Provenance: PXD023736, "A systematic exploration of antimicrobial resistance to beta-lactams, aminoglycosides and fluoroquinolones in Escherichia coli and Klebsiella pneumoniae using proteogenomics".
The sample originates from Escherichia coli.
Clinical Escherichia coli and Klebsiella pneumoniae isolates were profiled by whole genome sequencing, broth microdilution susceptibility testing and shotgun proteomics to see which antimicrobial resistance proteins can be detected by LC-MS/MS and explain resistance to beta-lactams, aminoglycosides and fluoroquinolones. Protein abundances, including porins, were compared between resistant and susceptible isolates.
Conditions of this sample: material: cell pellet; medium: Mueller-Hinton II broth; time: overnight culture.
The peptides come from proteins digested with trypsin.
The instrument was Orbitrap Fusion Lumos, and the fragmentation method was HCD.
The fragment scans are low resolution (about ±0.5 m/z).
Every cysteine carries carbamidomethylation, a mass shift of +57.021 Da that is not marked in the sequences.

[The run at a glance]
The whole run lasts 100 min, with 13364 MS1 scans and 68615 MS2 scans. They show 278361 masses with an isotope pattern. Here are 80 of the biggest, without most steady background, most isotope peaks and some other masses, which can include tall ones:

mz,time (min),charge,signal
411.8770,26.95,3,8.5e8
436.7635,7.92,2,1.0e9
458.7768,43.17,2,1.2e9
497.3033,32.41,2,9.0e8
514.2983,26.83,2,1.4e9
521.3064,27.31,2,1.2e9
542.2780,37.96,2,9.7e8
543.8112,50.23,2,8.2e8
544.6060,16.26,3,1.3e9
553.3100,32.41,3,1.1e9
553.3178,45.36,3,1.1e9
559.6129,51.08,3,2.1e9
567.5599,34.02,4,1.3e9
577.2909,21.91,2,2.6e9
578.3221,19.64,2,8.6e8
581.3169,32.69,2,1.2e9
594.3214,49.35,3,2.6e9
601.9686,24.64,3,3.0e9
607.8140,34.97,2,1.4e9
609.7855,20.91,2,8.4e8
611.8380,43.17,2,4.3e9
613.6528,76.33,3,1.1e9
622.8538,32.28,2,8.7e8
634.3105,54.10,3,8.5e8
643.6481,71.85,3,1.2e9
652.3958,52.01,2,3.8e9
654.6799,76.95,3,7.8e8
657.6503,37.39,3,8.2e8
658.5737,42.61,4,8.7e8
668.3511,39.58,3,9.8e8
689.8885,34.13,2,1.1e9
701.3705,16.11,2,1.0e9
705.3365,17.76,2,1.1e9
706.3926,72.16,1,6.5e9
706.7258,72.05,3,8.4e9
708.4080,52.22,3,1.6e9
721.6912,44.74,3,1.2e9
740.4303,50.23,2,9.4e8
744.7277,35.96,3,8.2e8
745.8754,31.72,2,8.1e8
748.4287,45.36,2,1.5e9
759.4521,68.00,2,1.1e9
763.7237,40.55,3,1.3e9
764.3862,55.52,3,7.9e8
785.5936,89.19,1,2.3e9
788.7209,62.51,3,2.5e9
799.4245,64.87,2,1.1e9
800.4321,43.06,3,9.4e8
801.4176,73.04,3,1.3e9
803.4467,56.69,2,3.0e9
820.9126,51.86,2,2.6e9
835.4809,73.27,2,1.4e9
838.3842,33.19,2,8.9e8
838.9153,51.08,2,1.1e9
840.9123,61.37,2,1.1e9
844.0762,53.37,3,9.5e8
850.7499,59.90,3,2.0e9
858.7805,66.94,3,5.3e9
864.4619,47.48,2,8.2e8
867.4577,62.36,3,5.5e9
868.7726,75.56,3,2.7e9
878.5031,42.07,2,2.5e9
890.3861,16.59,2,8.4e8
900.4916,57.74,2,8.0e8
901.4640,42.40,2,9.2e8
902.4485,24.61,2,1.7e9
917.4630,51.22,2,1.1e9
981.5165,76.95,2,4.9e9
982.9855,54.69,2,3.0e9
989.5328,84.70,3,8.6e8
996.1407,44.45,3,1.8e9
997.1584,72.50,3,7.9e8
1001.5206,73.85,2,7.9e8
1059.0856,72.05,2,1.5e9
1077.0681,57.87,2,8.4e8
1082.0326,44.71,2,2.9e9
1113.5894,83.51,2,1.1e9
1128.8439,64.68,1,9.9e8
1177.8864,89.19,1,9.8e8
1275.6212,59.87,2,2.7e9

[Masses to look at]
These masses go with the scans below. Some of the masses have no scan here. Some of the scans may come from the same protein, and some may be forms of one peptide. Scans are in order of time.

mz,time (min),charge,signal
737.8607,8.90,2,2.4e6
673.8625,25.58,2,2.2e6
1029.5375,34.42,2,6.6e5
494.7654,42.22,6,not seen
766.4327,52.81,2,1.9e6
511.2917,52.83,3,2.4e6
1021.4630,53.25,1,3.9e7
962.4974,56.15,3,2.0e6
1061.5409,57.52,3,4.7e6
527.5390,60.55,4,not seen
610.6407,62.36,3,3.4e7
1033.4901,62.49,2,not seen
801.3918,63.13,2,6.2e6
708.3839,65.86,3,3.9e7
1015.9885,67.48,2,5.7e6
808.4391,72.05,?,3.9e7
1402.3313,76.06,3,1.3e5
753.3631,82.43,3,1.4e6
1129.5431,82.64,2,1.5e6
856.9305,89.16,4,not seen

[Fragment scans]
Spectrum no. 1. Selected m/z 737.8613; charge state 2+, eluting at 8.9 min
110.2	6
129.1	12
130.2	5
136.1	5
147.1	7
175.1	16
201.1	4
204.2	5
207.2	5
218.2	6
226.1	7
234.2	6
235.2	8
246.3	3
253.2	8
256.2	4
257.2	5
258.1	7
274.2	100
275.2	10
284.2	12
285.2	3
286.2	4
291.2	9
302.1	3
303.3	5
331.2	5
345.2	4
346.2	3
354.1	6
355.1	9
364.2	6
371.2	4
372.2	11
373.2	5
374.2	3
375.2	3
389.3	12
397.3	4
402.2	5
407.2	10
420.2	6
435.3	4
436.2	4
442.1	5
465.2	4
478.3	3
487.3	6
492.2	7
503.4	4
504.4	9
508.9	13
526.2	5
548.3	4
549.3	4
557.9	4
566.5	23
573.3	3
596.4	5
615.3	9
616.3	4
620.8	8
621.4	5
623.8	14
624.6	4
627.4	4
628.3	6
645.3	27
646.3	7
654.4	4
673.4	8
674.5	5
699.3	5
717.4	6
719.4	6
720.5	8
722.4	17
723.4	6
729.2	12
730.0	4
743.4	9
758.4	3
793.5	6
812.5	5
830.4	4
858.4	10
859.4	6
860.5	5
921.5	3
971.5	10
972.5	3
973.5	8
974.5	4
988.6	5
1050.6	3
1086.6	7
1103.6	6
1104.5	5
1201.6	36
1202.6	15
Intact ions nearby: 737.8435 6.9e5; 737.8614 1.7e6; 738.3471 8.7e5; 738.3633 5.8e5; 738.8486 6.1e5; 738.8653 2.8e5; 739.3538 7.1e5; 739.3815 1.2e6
Fragment assignments: 274.2 (y2), 1201.6 (b10), 566.5 (y9++), 175.1 (y1), 1202.6 (b10 iso1), 623.8 (y10++), 508.9 (y8++), 729.2 (p-H2O++), 389.3 (y3), 372.2 (y3-NH3), 971.5 (b8), 615.3 (b5), 504.4 (y4), 1086.6 (b9), 487.3 (y4-NH3), 257.2 (y2-NH3), 256.2 (y2-H2O), 371.2 (y3-H2O), 201.1 (a2), 616.3 (b5 iso1), 972.5 (b8 iso1)
Candidate: LDDDRIKDDDVR
Confidence in the match: confident, 99%

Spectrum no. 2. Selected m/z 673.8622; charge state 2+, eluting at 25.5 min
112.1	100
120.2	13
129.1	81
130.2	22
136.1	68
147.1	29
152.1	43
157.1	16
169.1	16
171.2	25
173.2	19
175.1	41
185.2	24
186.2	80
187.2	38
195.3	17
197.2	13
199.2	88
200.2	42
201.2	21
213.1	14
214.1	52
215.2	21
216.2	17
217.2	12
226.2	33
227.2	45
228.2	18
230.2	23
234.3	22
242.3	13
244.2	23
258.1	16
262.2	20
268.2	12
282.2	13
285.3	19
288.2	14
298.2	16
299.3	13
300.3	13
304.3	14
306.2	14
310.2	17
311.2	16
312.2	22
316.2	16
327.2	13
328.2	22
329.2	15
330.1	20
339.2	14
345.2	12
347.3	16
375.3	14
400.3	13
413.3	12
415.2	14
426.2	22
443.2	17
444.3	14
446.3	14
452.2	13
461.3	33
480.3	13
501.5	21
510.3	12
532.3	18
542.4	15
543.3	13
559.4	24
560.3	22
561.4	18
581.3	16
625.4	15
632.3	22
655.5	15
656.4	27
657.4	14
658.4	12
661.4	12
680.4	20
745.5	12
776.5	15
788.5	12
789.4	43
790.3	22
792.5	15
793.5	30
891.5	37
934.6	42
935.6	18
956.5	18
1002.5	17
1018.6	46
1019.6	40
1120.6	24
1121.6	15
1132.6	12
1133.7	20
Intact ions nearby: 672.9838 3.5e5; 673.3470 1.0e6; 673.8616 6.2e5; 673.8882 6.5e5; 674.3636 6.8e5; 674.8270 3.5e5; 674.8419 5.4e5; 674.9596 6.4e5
Fragment assignments: 199.2 (a2), 129.1 (y1-H2O), 227.2 (b2), 1019.6 (y9), 891.5 (y8), 461.3 (y4), 147.1 (y1), 1120.6 (y10), 328.2 (b3), 234.3 (y2), 560.3 (y5), 1002.5 (y9-NH3), 310.2 (b3-H2O), 347.3 (y3), 542.4 (y5-H2O), 1121.6 (y10 iso1), 776.5 (y7), 446.3 (y8++), 661.4 (y6), 510.3 (y9++)
Candidate: LLTQDDTVNLSK
Confidence in the match: confident, 99%

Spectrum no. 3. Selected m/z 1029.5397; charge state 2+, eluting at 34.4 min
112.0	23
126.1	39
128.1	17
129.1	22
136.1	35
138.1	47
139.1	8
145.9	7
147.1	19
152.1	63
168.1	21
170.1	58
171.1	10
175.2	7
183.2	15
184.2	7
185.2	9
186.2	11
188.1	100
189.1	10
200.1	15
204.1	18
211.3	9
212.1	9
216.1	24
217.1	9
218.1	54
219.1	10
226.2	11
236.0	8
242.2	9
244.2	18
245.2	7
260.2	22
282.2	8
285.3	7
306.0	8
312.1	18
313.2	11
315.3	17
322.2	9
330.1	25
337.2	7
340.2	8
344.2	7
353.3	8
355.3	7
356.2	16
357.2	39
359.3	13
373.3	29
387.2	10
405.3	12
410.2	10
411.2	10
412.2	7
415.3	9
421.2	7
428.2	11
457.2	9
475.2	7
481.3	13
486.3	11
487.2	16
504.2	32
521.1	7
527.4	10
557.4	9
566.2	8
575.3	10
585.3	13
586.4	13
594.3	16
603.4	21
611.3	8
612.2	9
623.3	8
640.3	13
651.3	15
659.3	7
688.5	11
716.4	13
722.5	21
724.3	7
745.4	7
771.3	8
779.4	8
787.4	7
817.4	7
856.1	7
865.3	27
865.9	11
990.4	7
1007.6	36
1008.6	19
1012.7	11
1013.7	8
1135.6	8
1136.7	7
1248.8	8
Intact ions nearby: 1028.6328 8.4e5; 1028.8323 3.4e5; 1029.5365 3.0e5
Fragment assignments: 188.1 (a2), 357.2 (y3), 1007.6 (y9), 136.1 (Imm-Y), 504.2 (y4), 330.1 (b3), 216.1 (b2), 129.1 (y1-H2O), 260.2 (y2), 147.1 (y1), 1008.6 (y9 iso1), 312.1 (b3-H2O), 486.3 (y4-H2O), 410.2 (b4-NH3), 242.2 (y2-H2O), 611.3 (b6), 1135.6 (y10), 340.2 (y3-NH3), 1136.7 (y10 iso1), 990.4 (y9-NH3)
Candidate: TNNPPSAQIKPGEYGFPLK
Confidence in the match: confident, 99%

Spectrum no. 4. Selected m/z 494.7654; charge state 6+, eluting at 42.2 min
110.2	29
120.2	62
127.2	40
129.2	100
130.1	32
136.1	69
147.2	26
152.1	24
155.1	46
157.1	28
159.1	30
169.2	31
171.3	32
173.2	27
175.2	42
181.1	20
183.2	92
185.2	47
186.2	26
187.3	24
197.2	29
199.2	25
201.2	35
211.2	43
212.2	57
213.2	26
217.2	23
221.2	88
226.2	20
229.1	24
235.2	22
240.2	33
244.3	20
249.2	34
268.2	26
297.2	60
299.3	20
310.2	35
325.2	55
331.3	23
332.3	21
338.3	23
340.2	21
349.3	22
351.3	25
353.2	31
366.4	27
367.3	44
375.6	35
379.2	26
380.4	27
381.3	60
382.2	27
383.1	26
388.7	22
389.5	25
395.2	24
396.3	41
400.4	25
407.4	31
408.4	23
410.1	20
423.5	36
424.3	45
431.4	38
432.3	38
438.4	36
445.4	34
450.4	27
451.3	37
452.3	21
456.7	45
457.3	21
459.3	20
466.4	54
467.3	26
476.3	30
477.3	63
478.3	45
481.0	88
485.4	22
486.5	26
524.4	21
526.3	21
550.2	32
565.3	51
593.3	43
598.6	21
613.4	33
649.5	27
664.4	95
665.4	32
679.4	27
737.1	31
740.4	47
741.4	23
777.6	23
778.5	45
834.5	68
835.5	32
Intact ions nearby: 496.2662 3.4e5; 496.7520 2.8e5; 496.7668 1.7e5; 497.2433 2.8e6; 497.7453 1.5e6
Fragment assignments: 136.1 (Imm-Y), 175.2 (y1), 613.4 (y5), 110.2 (Imm-H), 157.1 (y1-H2O), 524.4 (y9++), 526.3 (y4)
Candidate: EQLSPTAAYHLVHEQVISPLHSHLTR
Confidence in the match: fairly confident, 90%

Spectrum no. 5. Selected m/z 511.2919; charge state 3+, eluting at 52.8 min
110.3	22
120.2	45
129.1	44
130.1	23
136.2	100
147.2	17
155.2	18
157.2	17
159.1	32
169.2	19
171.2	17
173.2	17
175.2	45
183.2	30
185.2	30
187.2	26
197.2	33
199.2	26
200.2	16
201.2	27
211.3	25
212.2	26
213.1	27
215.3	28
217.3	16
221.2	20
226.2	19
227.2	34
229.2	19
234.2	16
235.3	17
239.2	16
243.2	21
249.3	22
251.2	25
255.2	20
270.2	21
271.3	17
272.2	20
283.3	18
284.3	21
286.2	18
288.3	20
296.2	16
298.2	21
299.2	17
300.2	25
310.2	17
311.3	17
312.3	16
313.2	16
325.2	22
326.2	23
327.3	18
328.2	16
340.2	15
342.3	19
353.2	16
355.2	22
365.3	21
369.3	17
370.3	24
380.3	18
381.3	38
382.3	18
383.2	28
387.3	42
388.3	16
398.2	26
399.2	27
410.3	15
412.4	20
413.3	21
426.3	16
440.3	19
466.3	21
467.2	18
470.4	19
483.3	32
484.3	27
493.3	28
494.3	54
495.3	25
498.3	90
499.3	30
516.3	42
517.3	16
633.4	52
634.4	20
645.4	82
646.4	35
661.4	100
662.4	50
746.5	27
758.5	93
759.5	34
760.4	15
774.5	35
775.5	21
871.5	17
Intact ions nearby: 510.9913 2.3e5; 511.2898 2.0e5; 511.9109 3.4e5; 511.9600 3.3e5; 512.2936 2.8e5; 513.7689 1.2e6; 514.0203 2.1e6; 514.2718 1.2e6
Fragment assignments: 136.2 (Imm-Y), 661.4 (b6), 758.5 (y6), 498.3 (b5), 645.4 (y5), 662.4 (b6 iso1), 175.2 (y1), 129.1 (a1), 387.3 (y3), 516.3 (y4), 646.4 (y5 iso1), 774.5 (b7), 759.5 (y6 iso1), 370.3 (b4), 270.2 (y2-H2O), 775.5 (b7 iso1), 871.5 (y7), 369.3 (y3-H2O), 353.2 (b4-NH3), 296.2 (b3-NH3), 388.3 (y3 iso1), 517.3 (y4 iso1)
Candidate: RGVGQYLLEEVLR
Confidence in the match: confident, 99%

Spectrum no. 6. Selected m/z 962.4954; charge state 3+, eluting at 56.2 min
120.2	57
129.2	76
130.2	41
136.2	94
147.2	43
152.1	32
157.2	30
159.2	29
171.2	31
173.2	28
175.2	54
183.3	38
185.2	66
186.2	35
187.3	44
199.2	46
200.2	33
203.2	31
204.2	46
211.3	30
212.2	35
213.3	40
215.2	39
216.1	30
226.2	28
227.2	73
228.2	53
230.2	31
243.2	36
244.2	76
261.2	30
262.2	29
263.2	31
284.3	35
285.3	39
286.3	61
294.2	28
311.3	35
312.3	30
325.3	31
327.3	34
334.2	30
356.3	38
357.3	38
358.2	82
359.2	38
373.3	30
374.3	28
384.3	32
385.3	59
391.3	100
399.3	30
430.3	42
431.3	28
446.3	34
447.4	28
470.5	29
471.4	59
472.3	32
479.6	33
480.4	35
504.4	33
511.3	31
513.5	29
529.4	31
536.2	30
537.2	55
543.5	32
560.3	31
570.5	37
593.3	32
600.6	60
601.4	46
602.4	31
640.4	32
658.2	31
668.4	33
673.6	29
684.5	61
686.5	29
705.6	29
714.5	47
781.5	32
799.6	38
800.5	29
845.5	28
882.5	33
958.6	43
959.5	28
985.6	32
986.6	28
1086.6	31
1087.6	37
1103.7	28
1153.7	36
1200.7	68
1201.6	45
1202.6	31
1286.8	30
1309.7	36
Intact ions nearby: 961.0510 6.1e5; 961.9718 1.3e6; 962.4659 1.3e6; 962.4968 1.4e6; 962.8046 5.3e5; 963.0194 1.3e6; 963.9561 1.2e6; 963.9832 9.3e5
Fragment assignments: 1200.7 (b10), 185.2 (b2), 684.5 (y6), 385.3 (y3), 175.2 (y1), 1201.6 (b10 iso1), 958.6 (b8), 799.6 (y7), 570.5 (y5), 985.6 (y8), 1086.6 (y9), 157.2 (a2 or y1-H2O), 1286.8 (y11), 159.2 (Imm-W), 513.5 (y4), 294.2 (b5++), 959.5 (b8 iso1)
Candidate: IADRMEQNLELLATAETWDNGKPIR with an M+1 precursor
Confidence in the match: fairly confident, 85%
Not ruled out: IADRMEQ(deam)NLELLATAETWDNGKPIR [doubtful, 5%]

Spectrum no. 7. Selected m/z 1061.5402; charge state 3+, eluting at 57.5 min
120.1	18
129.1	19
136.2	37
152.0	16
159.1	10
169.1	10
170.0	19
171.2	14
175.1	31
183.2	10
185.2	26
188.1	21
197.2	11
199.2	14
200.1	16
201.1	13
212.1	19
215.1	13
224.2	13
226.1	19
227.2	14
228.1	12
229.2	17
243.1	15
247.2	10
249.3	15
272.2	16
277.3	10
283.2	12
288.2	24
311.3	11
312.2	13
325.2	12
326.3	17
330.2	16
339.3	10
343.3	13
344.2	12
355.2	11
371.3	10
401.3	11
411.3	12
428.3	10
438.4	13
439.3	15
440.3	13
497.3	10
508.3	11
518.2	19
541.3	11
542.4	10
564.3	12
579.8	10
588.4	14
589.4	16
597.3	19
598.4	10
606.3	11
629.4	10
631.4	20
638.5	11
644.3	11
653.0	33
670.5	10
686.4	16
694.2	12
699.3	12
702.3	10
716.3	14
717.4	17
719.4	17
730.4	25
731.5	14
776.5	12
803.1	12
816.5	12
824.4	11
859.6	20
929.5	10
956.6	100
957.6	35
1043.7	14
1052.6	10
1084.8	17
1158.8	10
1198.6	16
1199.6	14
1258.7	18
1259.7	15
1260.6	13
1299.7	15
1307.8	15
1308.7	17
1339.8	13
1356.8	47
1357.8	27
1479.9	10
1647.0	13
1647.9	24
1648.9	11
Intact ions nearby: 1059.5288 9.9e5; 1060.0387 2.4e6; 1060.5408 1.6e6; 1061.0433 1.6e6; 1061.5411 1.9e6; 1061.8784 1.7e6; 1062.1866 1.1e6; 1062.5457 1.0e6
Fragment assignments: 956.6 (y8), 1356.8 (y12), 136.2 (Imm-Y), 957.6 (y8 iso1), 653.0 (b11++), 175.1 (y1), 1357.8 (y12 iso1), 730.4 (y6), 288.2 (y2), 631.4 (y5), 859.6 (y7), 518.2 (y4), 120.1 (Imm-F), 229.2 (b2), 1084.8 (y9), 330.2 (b3), 1198.6 (y10), 1299.7 (y11), 1199.6 (y10 iso1), 731.5 (y6 iso1), 312.2 (b3-H2O), 606.3 (b5)
Candidate: LDTFEAEKNQQVFYIGTNQPEVLTEIR
Confidence in the match: confident, 99%

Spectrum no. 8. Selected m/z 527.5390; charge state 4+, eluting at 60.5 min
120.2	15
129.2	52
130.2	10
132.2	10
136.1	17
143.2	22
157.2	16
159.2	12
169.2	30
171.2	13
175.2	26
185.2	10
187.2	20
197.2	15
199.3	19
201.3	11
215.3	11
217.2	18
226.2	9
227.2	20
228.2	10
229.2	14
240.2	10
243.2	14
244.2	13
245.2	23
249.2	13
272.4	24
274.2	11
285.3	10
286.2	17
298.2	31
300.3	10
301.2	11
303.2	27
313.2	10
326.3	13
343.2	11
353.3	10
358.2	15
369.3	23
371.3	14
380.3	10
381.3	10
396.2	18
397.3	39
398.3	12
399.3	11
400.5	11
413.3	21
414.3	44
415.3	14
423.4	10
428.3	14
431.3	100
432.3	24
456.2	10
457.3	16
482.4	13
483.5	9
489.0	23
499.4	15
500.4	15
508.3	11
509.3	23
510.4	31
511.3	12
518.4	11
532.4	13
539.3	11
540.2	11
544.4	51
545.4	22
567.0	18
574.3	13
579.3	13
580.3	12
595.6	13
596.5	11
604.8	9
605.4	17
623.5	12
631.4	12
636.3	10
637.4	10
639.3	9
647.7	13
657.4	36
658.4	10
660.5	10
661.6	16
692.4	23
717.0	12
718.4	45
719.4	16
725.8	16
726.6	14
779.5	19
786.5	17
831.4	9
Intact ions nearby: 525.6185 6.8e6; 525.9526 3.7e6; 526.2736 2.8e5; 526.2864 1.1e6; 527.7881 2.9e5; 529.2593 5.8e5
Fragment assignments: 431.3 (y3), 129.2 (a2), 544.4 (y4), 414.3 (y3-NH3), 657.4 (y5), 510.4 (y12+++), 303.2 (y2), 175.2 (y1), 432.3 (y3 iso1), 692.4 (b7), 545.4 (y4 iso1), 413.3 (y3-H2O), 786.5 (y6), 286.2 (y2-NH3), 157.2 (b2), 661.6 (b12++), 415.3 (y3-NH3 iso1), 371.3 (b4), 579.3 (b6), 508.3 (b5), 658.4 (y5 iso1), 353.3 (b4-H2O), 604.8 (b11++)
Candidate: GVDVHALKEQMLELLQQR
Confidence in the match: confident, 99%

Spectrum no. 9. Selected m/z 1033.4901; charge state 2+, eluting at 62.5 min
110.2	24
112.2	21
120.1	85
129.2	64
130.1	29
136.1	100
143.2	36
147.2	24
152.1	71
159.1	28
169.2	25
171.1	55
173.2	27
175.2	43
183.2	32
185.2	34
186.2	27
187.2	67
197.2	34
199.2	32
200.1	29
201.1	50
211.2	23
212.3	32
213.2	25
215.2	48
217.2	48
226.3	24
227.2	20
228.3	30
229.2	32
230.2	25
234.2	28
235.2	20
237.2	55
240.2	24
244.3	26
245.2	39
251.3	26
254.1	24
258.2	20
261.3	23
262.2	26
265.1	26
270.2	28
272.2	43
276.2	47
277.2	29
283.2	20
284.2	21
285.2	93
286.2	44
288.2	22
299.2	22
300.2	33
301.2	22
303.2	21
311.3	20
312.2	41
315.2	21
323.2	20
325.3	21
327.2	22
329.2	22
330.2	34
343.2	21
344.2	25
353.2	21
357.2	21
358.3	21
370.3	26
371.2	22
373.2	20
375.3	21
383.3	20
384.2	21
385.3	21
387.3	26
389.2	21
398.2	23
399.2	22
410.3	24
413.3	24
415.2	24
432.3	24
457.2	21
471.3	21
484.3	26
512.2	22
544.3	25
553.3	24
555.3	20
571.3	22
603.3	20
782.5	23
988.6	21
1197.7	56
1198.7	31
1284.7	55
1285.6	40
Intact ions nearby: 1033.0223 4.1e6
Fragment assignments: 136.1 (Imm-Y), 120.1 (Imm-F), 1197.7 (y10), 1284.7 (y11), 237.2 (a2), 272.2 (y2), 175.2 (y1), 1285.6 (y11 iso1), 1198.7 (y10 iso1), 265.1 (b2), 544.3 (y5), 254.1 (y2-H2O), 782.5 (b7), 457.2 (y4), 325.3 (y3-H2O), 343.2 (y3)
Candidate: TYMDTAVSPFYFVSNAPR
Confidence in the match: fairly confident, 90%

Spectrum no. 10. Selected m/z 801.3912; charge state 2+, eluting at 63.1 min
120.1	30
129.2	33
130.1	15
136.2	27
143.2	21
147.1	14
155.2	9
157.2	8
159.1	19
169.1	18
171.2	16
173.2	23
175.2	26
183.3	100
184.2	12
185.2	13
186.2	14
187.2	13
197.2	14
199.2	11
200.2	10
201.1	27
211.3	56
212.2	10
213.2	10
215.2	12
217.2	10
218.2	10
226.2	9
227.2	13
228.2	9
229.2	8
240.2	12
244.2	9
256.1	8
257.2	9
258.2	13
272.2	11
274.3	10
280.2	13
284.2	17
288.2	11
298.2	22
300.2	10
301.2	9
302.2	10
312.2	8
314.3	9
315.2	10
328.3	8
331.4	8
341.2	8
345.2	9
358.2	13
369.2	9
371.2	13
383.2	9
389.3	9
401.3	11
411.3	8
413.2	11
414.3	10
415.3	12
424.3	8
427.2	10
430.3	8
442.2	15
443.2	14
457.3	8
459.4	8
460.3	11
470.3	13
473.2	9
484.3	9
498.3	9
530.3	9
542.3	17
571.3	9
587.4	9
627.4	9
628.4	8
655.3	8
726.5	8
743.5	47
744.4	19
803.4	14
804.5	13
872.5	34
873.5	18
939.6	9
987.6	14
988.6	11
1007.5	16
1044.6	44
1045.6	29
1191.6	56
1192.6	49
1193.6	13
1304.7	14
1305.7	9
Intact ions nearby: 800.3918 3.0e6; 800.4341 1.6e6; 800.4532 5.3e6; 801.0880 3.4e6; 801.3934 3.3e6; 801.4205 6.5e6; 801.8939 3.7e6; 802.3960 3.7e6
Fragment assignments: 183.3 (b2-H2O), 1191.6 (y9), 1192.6 (y9 iso1), 743.5 (y5), 1044.6 (y8), 872.5 (y6), 120.1 (Imm-F), 1045.6 (y8 iso1), 201.1 (b2), 175.2 (y1), 173.2 (a2), 298.2 (b3), 744.4 (y5 iso1), 159.1 (Imm-W), 873.5 (y6 iso1), 987.6 (y7), 1304.7 (y10), 280.2 (b3-H2O), 460.3 (y3), 988.6 (y7 iso1), 274.3 (y2), 1305.7 (y10 iso1), 383.2 (a4), 257.2 (y2-NH3), 411.3 (b4), 726.5 (y5-NH3), 157.2 (y1-H2O)
Candidate: AEPLFGDEPWWVR
Confidence in the match: confident, 99%

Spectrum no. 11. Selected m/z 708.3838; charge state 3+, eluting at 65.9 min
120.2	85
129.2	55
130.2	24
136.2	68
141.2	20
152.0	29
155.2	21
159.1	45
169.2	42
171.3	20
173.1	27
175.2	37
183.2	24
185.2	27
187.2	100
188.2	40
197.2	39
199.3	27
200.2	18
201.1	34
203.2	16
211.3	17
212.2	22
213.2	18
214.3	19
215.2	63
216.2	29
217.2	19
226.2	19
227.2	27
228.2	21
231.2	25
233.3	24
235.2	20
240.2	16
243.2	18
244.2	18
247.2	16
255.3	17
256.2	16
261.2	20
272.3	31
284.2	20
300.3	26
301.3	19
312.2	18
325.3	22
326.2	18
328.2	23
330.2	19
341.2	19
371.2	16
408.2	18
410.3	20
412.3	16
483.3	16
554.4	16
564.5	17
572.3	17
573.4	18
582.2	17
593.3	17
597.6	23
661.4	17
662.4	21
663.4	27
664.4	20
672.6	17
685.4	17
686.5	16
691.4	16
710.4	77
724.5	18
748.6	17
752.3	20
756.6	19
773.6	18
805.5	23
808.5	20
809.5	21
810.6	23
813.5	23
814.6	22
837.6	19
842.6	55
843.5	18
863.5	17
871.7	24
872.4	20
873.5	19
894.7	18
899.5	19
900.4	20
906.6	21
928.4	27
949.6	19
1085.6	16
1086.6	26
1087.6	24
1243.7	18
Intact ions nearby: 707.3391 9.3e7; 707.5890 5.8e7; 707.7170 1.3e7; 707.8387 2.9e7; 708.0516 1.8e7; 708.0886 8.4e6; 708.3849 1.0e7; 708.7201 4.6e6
Fragment assignments: 129.2 (a2), 175.2 (y1), 272.3 (b3), 808.5 (y13++), 949.6 (b9), 899.5 (y7), 244.2 (a3), 371.2 (b4)
Candidate: GVDVHALKEQM(ox)LELLQQR
Confidence in the match: fairly confident, 85%

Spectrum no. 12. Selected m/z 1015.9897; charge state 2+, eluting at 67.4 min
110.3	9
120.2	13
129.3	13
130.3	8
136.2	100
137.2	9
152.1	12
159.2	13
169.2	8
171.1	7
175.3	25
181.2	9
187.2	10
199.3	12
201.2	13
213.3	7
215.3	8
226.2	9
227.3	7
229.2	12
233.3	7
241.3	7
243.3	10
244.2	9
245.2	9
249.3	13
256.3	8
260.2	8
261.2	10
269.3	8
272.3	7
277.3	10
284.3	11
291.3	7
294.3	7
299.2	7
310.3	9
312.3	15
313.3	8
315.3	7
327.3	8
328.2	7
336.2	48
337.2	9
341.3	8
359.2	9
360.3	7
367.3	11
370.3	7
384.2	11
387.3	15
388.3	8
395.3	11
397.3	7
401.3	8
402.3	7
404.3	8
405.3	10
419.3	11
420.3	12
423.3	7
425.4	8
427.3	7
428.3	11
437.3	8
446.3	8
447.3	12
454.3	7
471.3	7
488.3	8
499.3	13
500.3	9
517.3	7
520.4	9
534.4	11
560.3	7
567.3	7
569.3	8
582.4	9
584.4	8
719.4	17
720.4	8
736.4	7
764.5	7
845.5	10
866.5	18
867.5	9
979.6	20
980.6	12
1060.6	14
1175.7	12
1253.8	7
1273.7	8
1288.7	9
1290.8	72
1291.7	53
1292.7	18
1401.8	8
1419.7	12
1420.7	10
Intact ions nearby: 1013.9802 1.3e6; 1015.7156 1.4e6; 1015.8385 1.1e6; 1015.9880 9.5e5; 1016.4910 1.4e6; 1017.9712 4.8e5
Fragment assignments: 136.2 (Imm-Y), 1290.8 (y11), 1291.7 (y11 iso1), 336.2 (b3), 175.3 (y1), 979.6 (y8), 866.5 (y7), 719.4 (y6), 120.2 (Imm-F), 499.3 (b4), 980.6 (y8 iso1), 1419.7 (y12), 420.3 (y3), 1175.7 (y10-H2O), 534.4 (y4), 1420.7 (y12 iso1), 867.5 (y7 iso1), 584.4 (a5), 1273.7 (y11-NH3), 1401.8 (y12-H2O), 720.4 (y6 iso1), 471.3 (a4), 517.3 (y4-NH3)
Candidate: DGYYLEPTILFGQNNMR
Confidence in the match: confident, 99%

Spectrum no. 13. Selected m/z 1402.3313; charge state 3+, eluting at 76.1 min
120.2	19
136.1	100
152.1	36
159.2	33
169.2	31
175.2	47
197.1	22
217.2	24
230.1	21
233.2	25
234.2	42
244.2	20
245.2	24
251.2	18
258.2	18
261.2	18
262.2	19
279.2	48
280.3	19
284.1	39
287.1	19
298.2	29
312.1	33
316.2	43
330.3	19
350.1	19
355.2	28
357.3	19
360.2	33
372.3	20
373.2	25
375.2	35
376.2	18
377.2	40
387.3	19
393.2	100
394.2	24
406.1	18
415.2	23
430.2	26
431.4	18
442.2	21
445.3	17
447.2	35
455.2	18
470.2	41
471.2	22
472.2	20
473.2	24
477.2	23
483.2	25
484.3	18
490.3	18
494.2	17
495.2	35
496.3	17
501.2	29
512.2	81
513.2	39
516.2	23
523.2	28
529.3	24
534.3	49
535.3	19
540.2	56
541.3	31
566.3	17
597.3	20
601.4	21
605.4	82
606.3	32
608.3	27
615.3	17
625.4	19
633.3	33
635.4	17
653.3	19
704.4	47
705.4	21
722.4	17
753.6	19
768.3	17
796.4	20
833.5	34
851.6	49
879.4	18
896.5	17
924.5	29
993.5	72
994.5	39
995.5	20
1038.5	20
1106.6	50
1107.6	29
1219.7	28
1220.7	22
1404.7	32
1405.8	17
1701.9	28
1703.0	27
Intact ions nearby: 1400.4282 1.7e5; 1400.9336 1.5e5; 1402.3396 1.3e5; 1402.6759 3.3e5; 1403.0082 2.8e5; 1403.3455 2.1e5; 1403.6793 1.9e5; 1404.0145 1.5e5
Fragment assignments: 393.2 (b3), 136.1 (Imm-Y), 605.4 (y6), 993.5 (y9), 540.2 (b4), 1106.6 (y10), 534.3 (y5), 851.6 (y16++), 279.2 (b2), 175.2 (y1), 704.4 (y7), 994.5 (y9 iso1), 447.2 (y4), 833.5 (y8), 159.2 (Imm-W), 360.2 (y3), 1404.7 (y13), 606.3 (y6 iso1), 1107.6 (y10 iso1), 1219.7 (y11), 523.2 (b4-NH3), 1701.9 (y16), 1703.0 (y16 iso1), 394.2 (b3 iso1), 1220.7 (y11 iso1), 705.4 (y7 iso1), 120.2 (Imm-F), 535.3 (y5 iso1), 753.6 (y14++), 625.4 (a5), 653.3 (b5), 879.4 (b8-NH3), 261.2 (b2-H2O), 251.2 (a2), 1405.8 (y13 iso1), 896.5 (b8)
Candidate: YDNFIGGEWVAPADGEYYQNLTPVTGQLLCEVASSGKR
Confidence in the match: confident, 99%

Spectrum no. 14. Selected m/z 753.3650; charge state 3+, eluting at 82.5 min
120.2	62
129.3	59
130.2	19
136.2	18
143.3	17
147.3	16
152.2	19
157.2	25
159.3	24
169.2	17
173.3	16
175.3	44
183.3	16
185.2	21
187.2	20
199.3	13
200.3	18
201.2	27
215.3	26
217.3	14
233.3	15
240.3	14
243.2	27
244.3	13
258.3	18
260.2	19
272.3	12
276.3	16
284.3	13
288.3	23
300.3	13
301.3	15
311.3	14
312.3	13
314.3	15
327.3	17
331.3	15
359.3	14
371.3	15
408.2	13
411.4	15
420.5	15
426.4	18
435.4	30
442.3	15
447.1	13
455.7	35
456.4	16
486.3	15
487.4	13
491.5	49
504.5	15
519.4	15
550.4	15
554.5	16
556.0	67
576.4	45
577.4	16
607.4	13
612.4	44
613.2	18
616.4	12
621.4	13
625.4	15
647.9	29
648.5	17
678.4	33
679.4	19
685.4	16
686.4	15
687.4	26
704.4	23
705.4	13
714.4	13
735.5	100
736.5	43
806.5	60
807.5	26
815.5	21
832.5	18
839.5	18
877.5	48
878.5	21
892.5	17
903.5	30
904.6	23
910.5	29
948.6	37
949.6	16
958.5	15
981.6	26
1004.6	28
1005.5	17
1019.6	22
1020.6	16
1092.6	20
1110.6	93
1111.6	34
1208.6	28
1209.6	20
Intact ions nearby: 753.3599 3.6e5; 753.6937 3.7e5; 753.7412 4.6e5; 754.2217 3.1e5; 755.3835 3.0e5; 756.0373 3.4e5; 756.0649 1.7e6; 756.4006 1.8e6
Fragment assignments: 120.2 (Imm-F), 129.3 (a2 or y1-H2O), 576.4 (y5 or y10++), 678.4 (b13++), 903.5 (y8), 1004.6 (y9), 1208.6 (y11), 157.2 (b2), 159.3 (Imm-W), 704.4 (y6), 288.3 (b3), 1209.6 (y11 iso1), 260.2 (a3 or y4++), 258.3 (y2-H2O), 832.5 (y7), 1005.5 (y9 iso1), 147.3 (y1), 276.3 (y2), 554.5 (b11++), 519.4 (y4), 442.3 (b5-H2O), 371.3 (b4-H2O), 705.4 (y6 iso1), 607.4 (b6)
Candidate: GVMTAFMQALGFTAQQGGWEK
Confidence in the match: confident, 99%

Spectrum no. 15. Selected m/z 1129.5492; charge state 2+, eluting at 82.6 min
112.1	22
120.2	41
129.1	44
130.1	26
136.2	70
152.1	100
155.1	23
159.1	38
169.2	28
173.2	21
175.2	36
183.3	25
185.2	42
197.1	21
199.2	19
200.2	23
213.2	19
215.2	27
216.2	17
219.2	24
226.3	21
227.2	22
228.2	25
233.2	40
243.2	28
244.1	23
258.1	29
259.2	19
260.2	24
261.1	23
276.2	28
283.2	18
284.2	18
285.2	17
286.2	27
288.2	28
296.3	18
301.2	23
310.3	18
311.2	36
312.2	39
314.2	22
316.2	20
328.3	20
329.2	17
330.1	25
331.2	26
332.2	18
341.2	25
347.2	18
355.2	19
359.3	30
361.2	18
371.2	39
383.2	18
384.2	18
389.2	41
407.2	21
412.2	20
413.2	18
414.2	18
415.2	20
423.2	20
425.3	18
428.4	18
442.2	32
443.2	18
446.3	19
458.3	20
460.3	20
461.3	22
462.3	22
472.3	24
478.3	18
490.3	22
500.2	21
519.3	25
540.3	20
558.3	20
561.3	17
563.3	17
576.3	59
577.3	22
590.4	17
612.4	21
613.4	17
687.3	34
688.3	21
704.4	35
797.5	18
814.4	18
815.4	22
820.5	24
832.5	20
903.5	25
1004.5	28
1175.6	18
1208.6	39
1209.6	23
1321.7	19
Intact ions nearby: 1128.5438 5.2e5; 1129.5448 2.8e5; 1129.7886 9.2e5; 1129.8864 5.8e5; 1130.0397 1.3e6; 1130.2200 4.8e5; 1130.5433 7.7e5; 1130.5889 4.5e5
Same neutral mass as scan 14, at another charge and at about the same time. Recurring here: scan 14's b3, y2, y4, y6, y7, y8, y9 and y11.
Fragment assignments: 576.3 (y5), 129.1 (a2), 120.2 (Imm-F), 389.2 (b4), 371.2 (b4-H2O), 1208.6 (y11), 159.1 (Imm-W), 704.4 (y6), 687.3 (y6-NH3), 442.2 (b5-H2O), 258.1 (y2-H2O), 276.2 (y2), 288.2 (b3), 1004.5 (y9), 903.5 (y8), 519.3 (y4), 260.2 (a3), 1209.6 (y11 iso1), 577.3 (y5 iso1), 462.3 (y3), 832.5 (y7), 460.3 (b5), 558.3 (y5-H2O), 1321.7 (y12), 361.2 (a4), 814.4 (y7-H2O)
Candidate: GVMTAFMQALGFTAQQGGWEK
Confidence in the match: fairly confident, 90%

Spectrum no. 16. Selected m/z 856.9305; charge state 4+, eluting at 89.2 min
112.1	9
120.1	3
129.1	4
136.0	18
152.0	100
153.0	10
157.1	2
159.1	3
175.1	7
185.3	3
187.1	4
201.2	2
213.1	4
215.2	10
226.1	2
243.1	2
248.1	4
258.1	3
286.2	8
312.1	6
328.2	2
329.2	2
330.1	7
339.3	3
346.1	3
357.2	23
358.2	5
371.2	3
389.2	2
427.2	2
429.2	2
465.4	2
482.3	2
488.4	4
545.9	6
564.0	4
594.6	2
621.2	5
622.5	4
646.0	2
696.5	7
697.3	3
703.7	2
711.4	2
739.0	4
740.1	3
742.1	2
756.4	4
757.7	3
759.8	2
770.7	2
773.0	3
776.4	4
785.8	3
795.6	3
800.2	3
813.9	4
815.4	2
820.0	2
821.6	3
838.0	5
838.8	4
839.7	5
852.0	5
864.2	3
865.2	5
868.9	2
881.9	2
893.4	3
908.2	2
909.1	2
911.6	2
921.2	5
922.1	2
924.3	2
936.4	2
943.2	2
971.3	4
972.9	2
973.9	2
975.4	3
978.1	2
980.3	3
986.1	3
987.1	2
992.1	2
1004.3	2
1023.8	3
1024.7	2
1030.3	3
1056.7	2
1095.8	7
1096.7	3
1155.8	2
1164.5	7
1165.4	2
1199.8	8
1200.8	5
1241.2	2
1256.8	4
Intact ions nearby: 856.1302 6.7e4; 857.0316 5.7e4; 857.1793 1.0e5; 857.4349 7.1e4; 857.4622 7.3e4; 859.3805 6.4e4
Fragment assignments: 357.2 (b4), 215.2 (b2), 286.2 (b3), 175.1 (y1), 358.2 (b4 iso1), 187.1 (a2), 815.4 (b8)
Candidate: VDAAIEESVIAHMNELLIALSDDAELSREDR
Confidence in the match: confident, 99%

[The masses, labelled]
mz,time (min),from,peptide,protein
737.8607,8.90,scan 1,LDDDRIKDDDVR,dld
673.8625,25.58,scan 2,LLTQDDTVNLSK,cecR
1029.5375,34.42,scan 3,TNNPPSAQIKPGEYGFPLK,aldB
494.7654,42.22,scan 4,EQLSPTAAYHLVHEQVISPLHSHLTR,cecR
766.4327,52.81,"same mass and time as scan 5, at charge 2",RGVGQYLLEEVLR,panZ
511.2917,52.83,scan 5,RGVGQYLLEEVLR,panZ
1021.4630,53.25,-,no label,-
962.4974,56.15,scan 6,IADRMEQNLELLATAETWDNGKPIR with an M+1 precursor,aldB
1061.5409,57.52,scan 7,LDTFEAEKNQQVFYIGTNQPEVLTEIR,dld
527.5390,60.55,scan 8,GVDVHALKEQMLELLQQR,dld
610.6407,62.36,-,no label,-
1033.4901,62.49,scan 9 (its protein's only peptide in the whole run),TYMDTAVSPFYFVSNAPR,mreC (rests on one peptide)
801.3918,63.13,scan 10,AEPLFGDEPWWVR,selB
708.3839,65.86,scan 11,GVDVHALKEQM(ox)LELLQQR,dld
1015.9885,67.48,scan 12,DGYYLEPTILFGQNNMR,aldB
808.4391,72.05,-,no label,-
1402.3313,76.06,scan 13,YDNFIGGEWVAPADGEYYQNLTPVTGQLLCEVASSGKR,aldB
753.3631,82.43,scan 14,GVMTAFMQALGFTAQQGGWEK,panZ
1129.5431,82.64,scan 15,GVMTAFMQALGFTAQQGGWEK,panZ
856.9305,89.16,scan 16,VDAAIEESVIAHMNELLIALSDDAELSREDR,ydcY

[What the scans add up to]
- Scans 1, 7, 8 and 11: 3 peptides of Quinone-dependent D-lactate dehydrogenase (dld, P06149). These scans cover residues 206-217, 267-293 and 504-521 of its 571 residues.
- Scans 2 and 4: 2 peptides of HTH-type transcriptional dual regulator CecR (cecR, P0ACU0). These scans cover residues 109-120 and 125-150 of its 223 residues.
- Scans 3, 6, 12 and 13: 4 peptides of Aldehyde dehydrogenase B (aldB, P37685). These scans cover residues 2-20, 25-62, 93-117 and 387-403 of its 512 residues.
- Scans 5, 14 and 15: 2 peptides of PanD regulatory factor (panZ, P37613). These scans cover residues 75-87 and 106-126 of its 127 residues.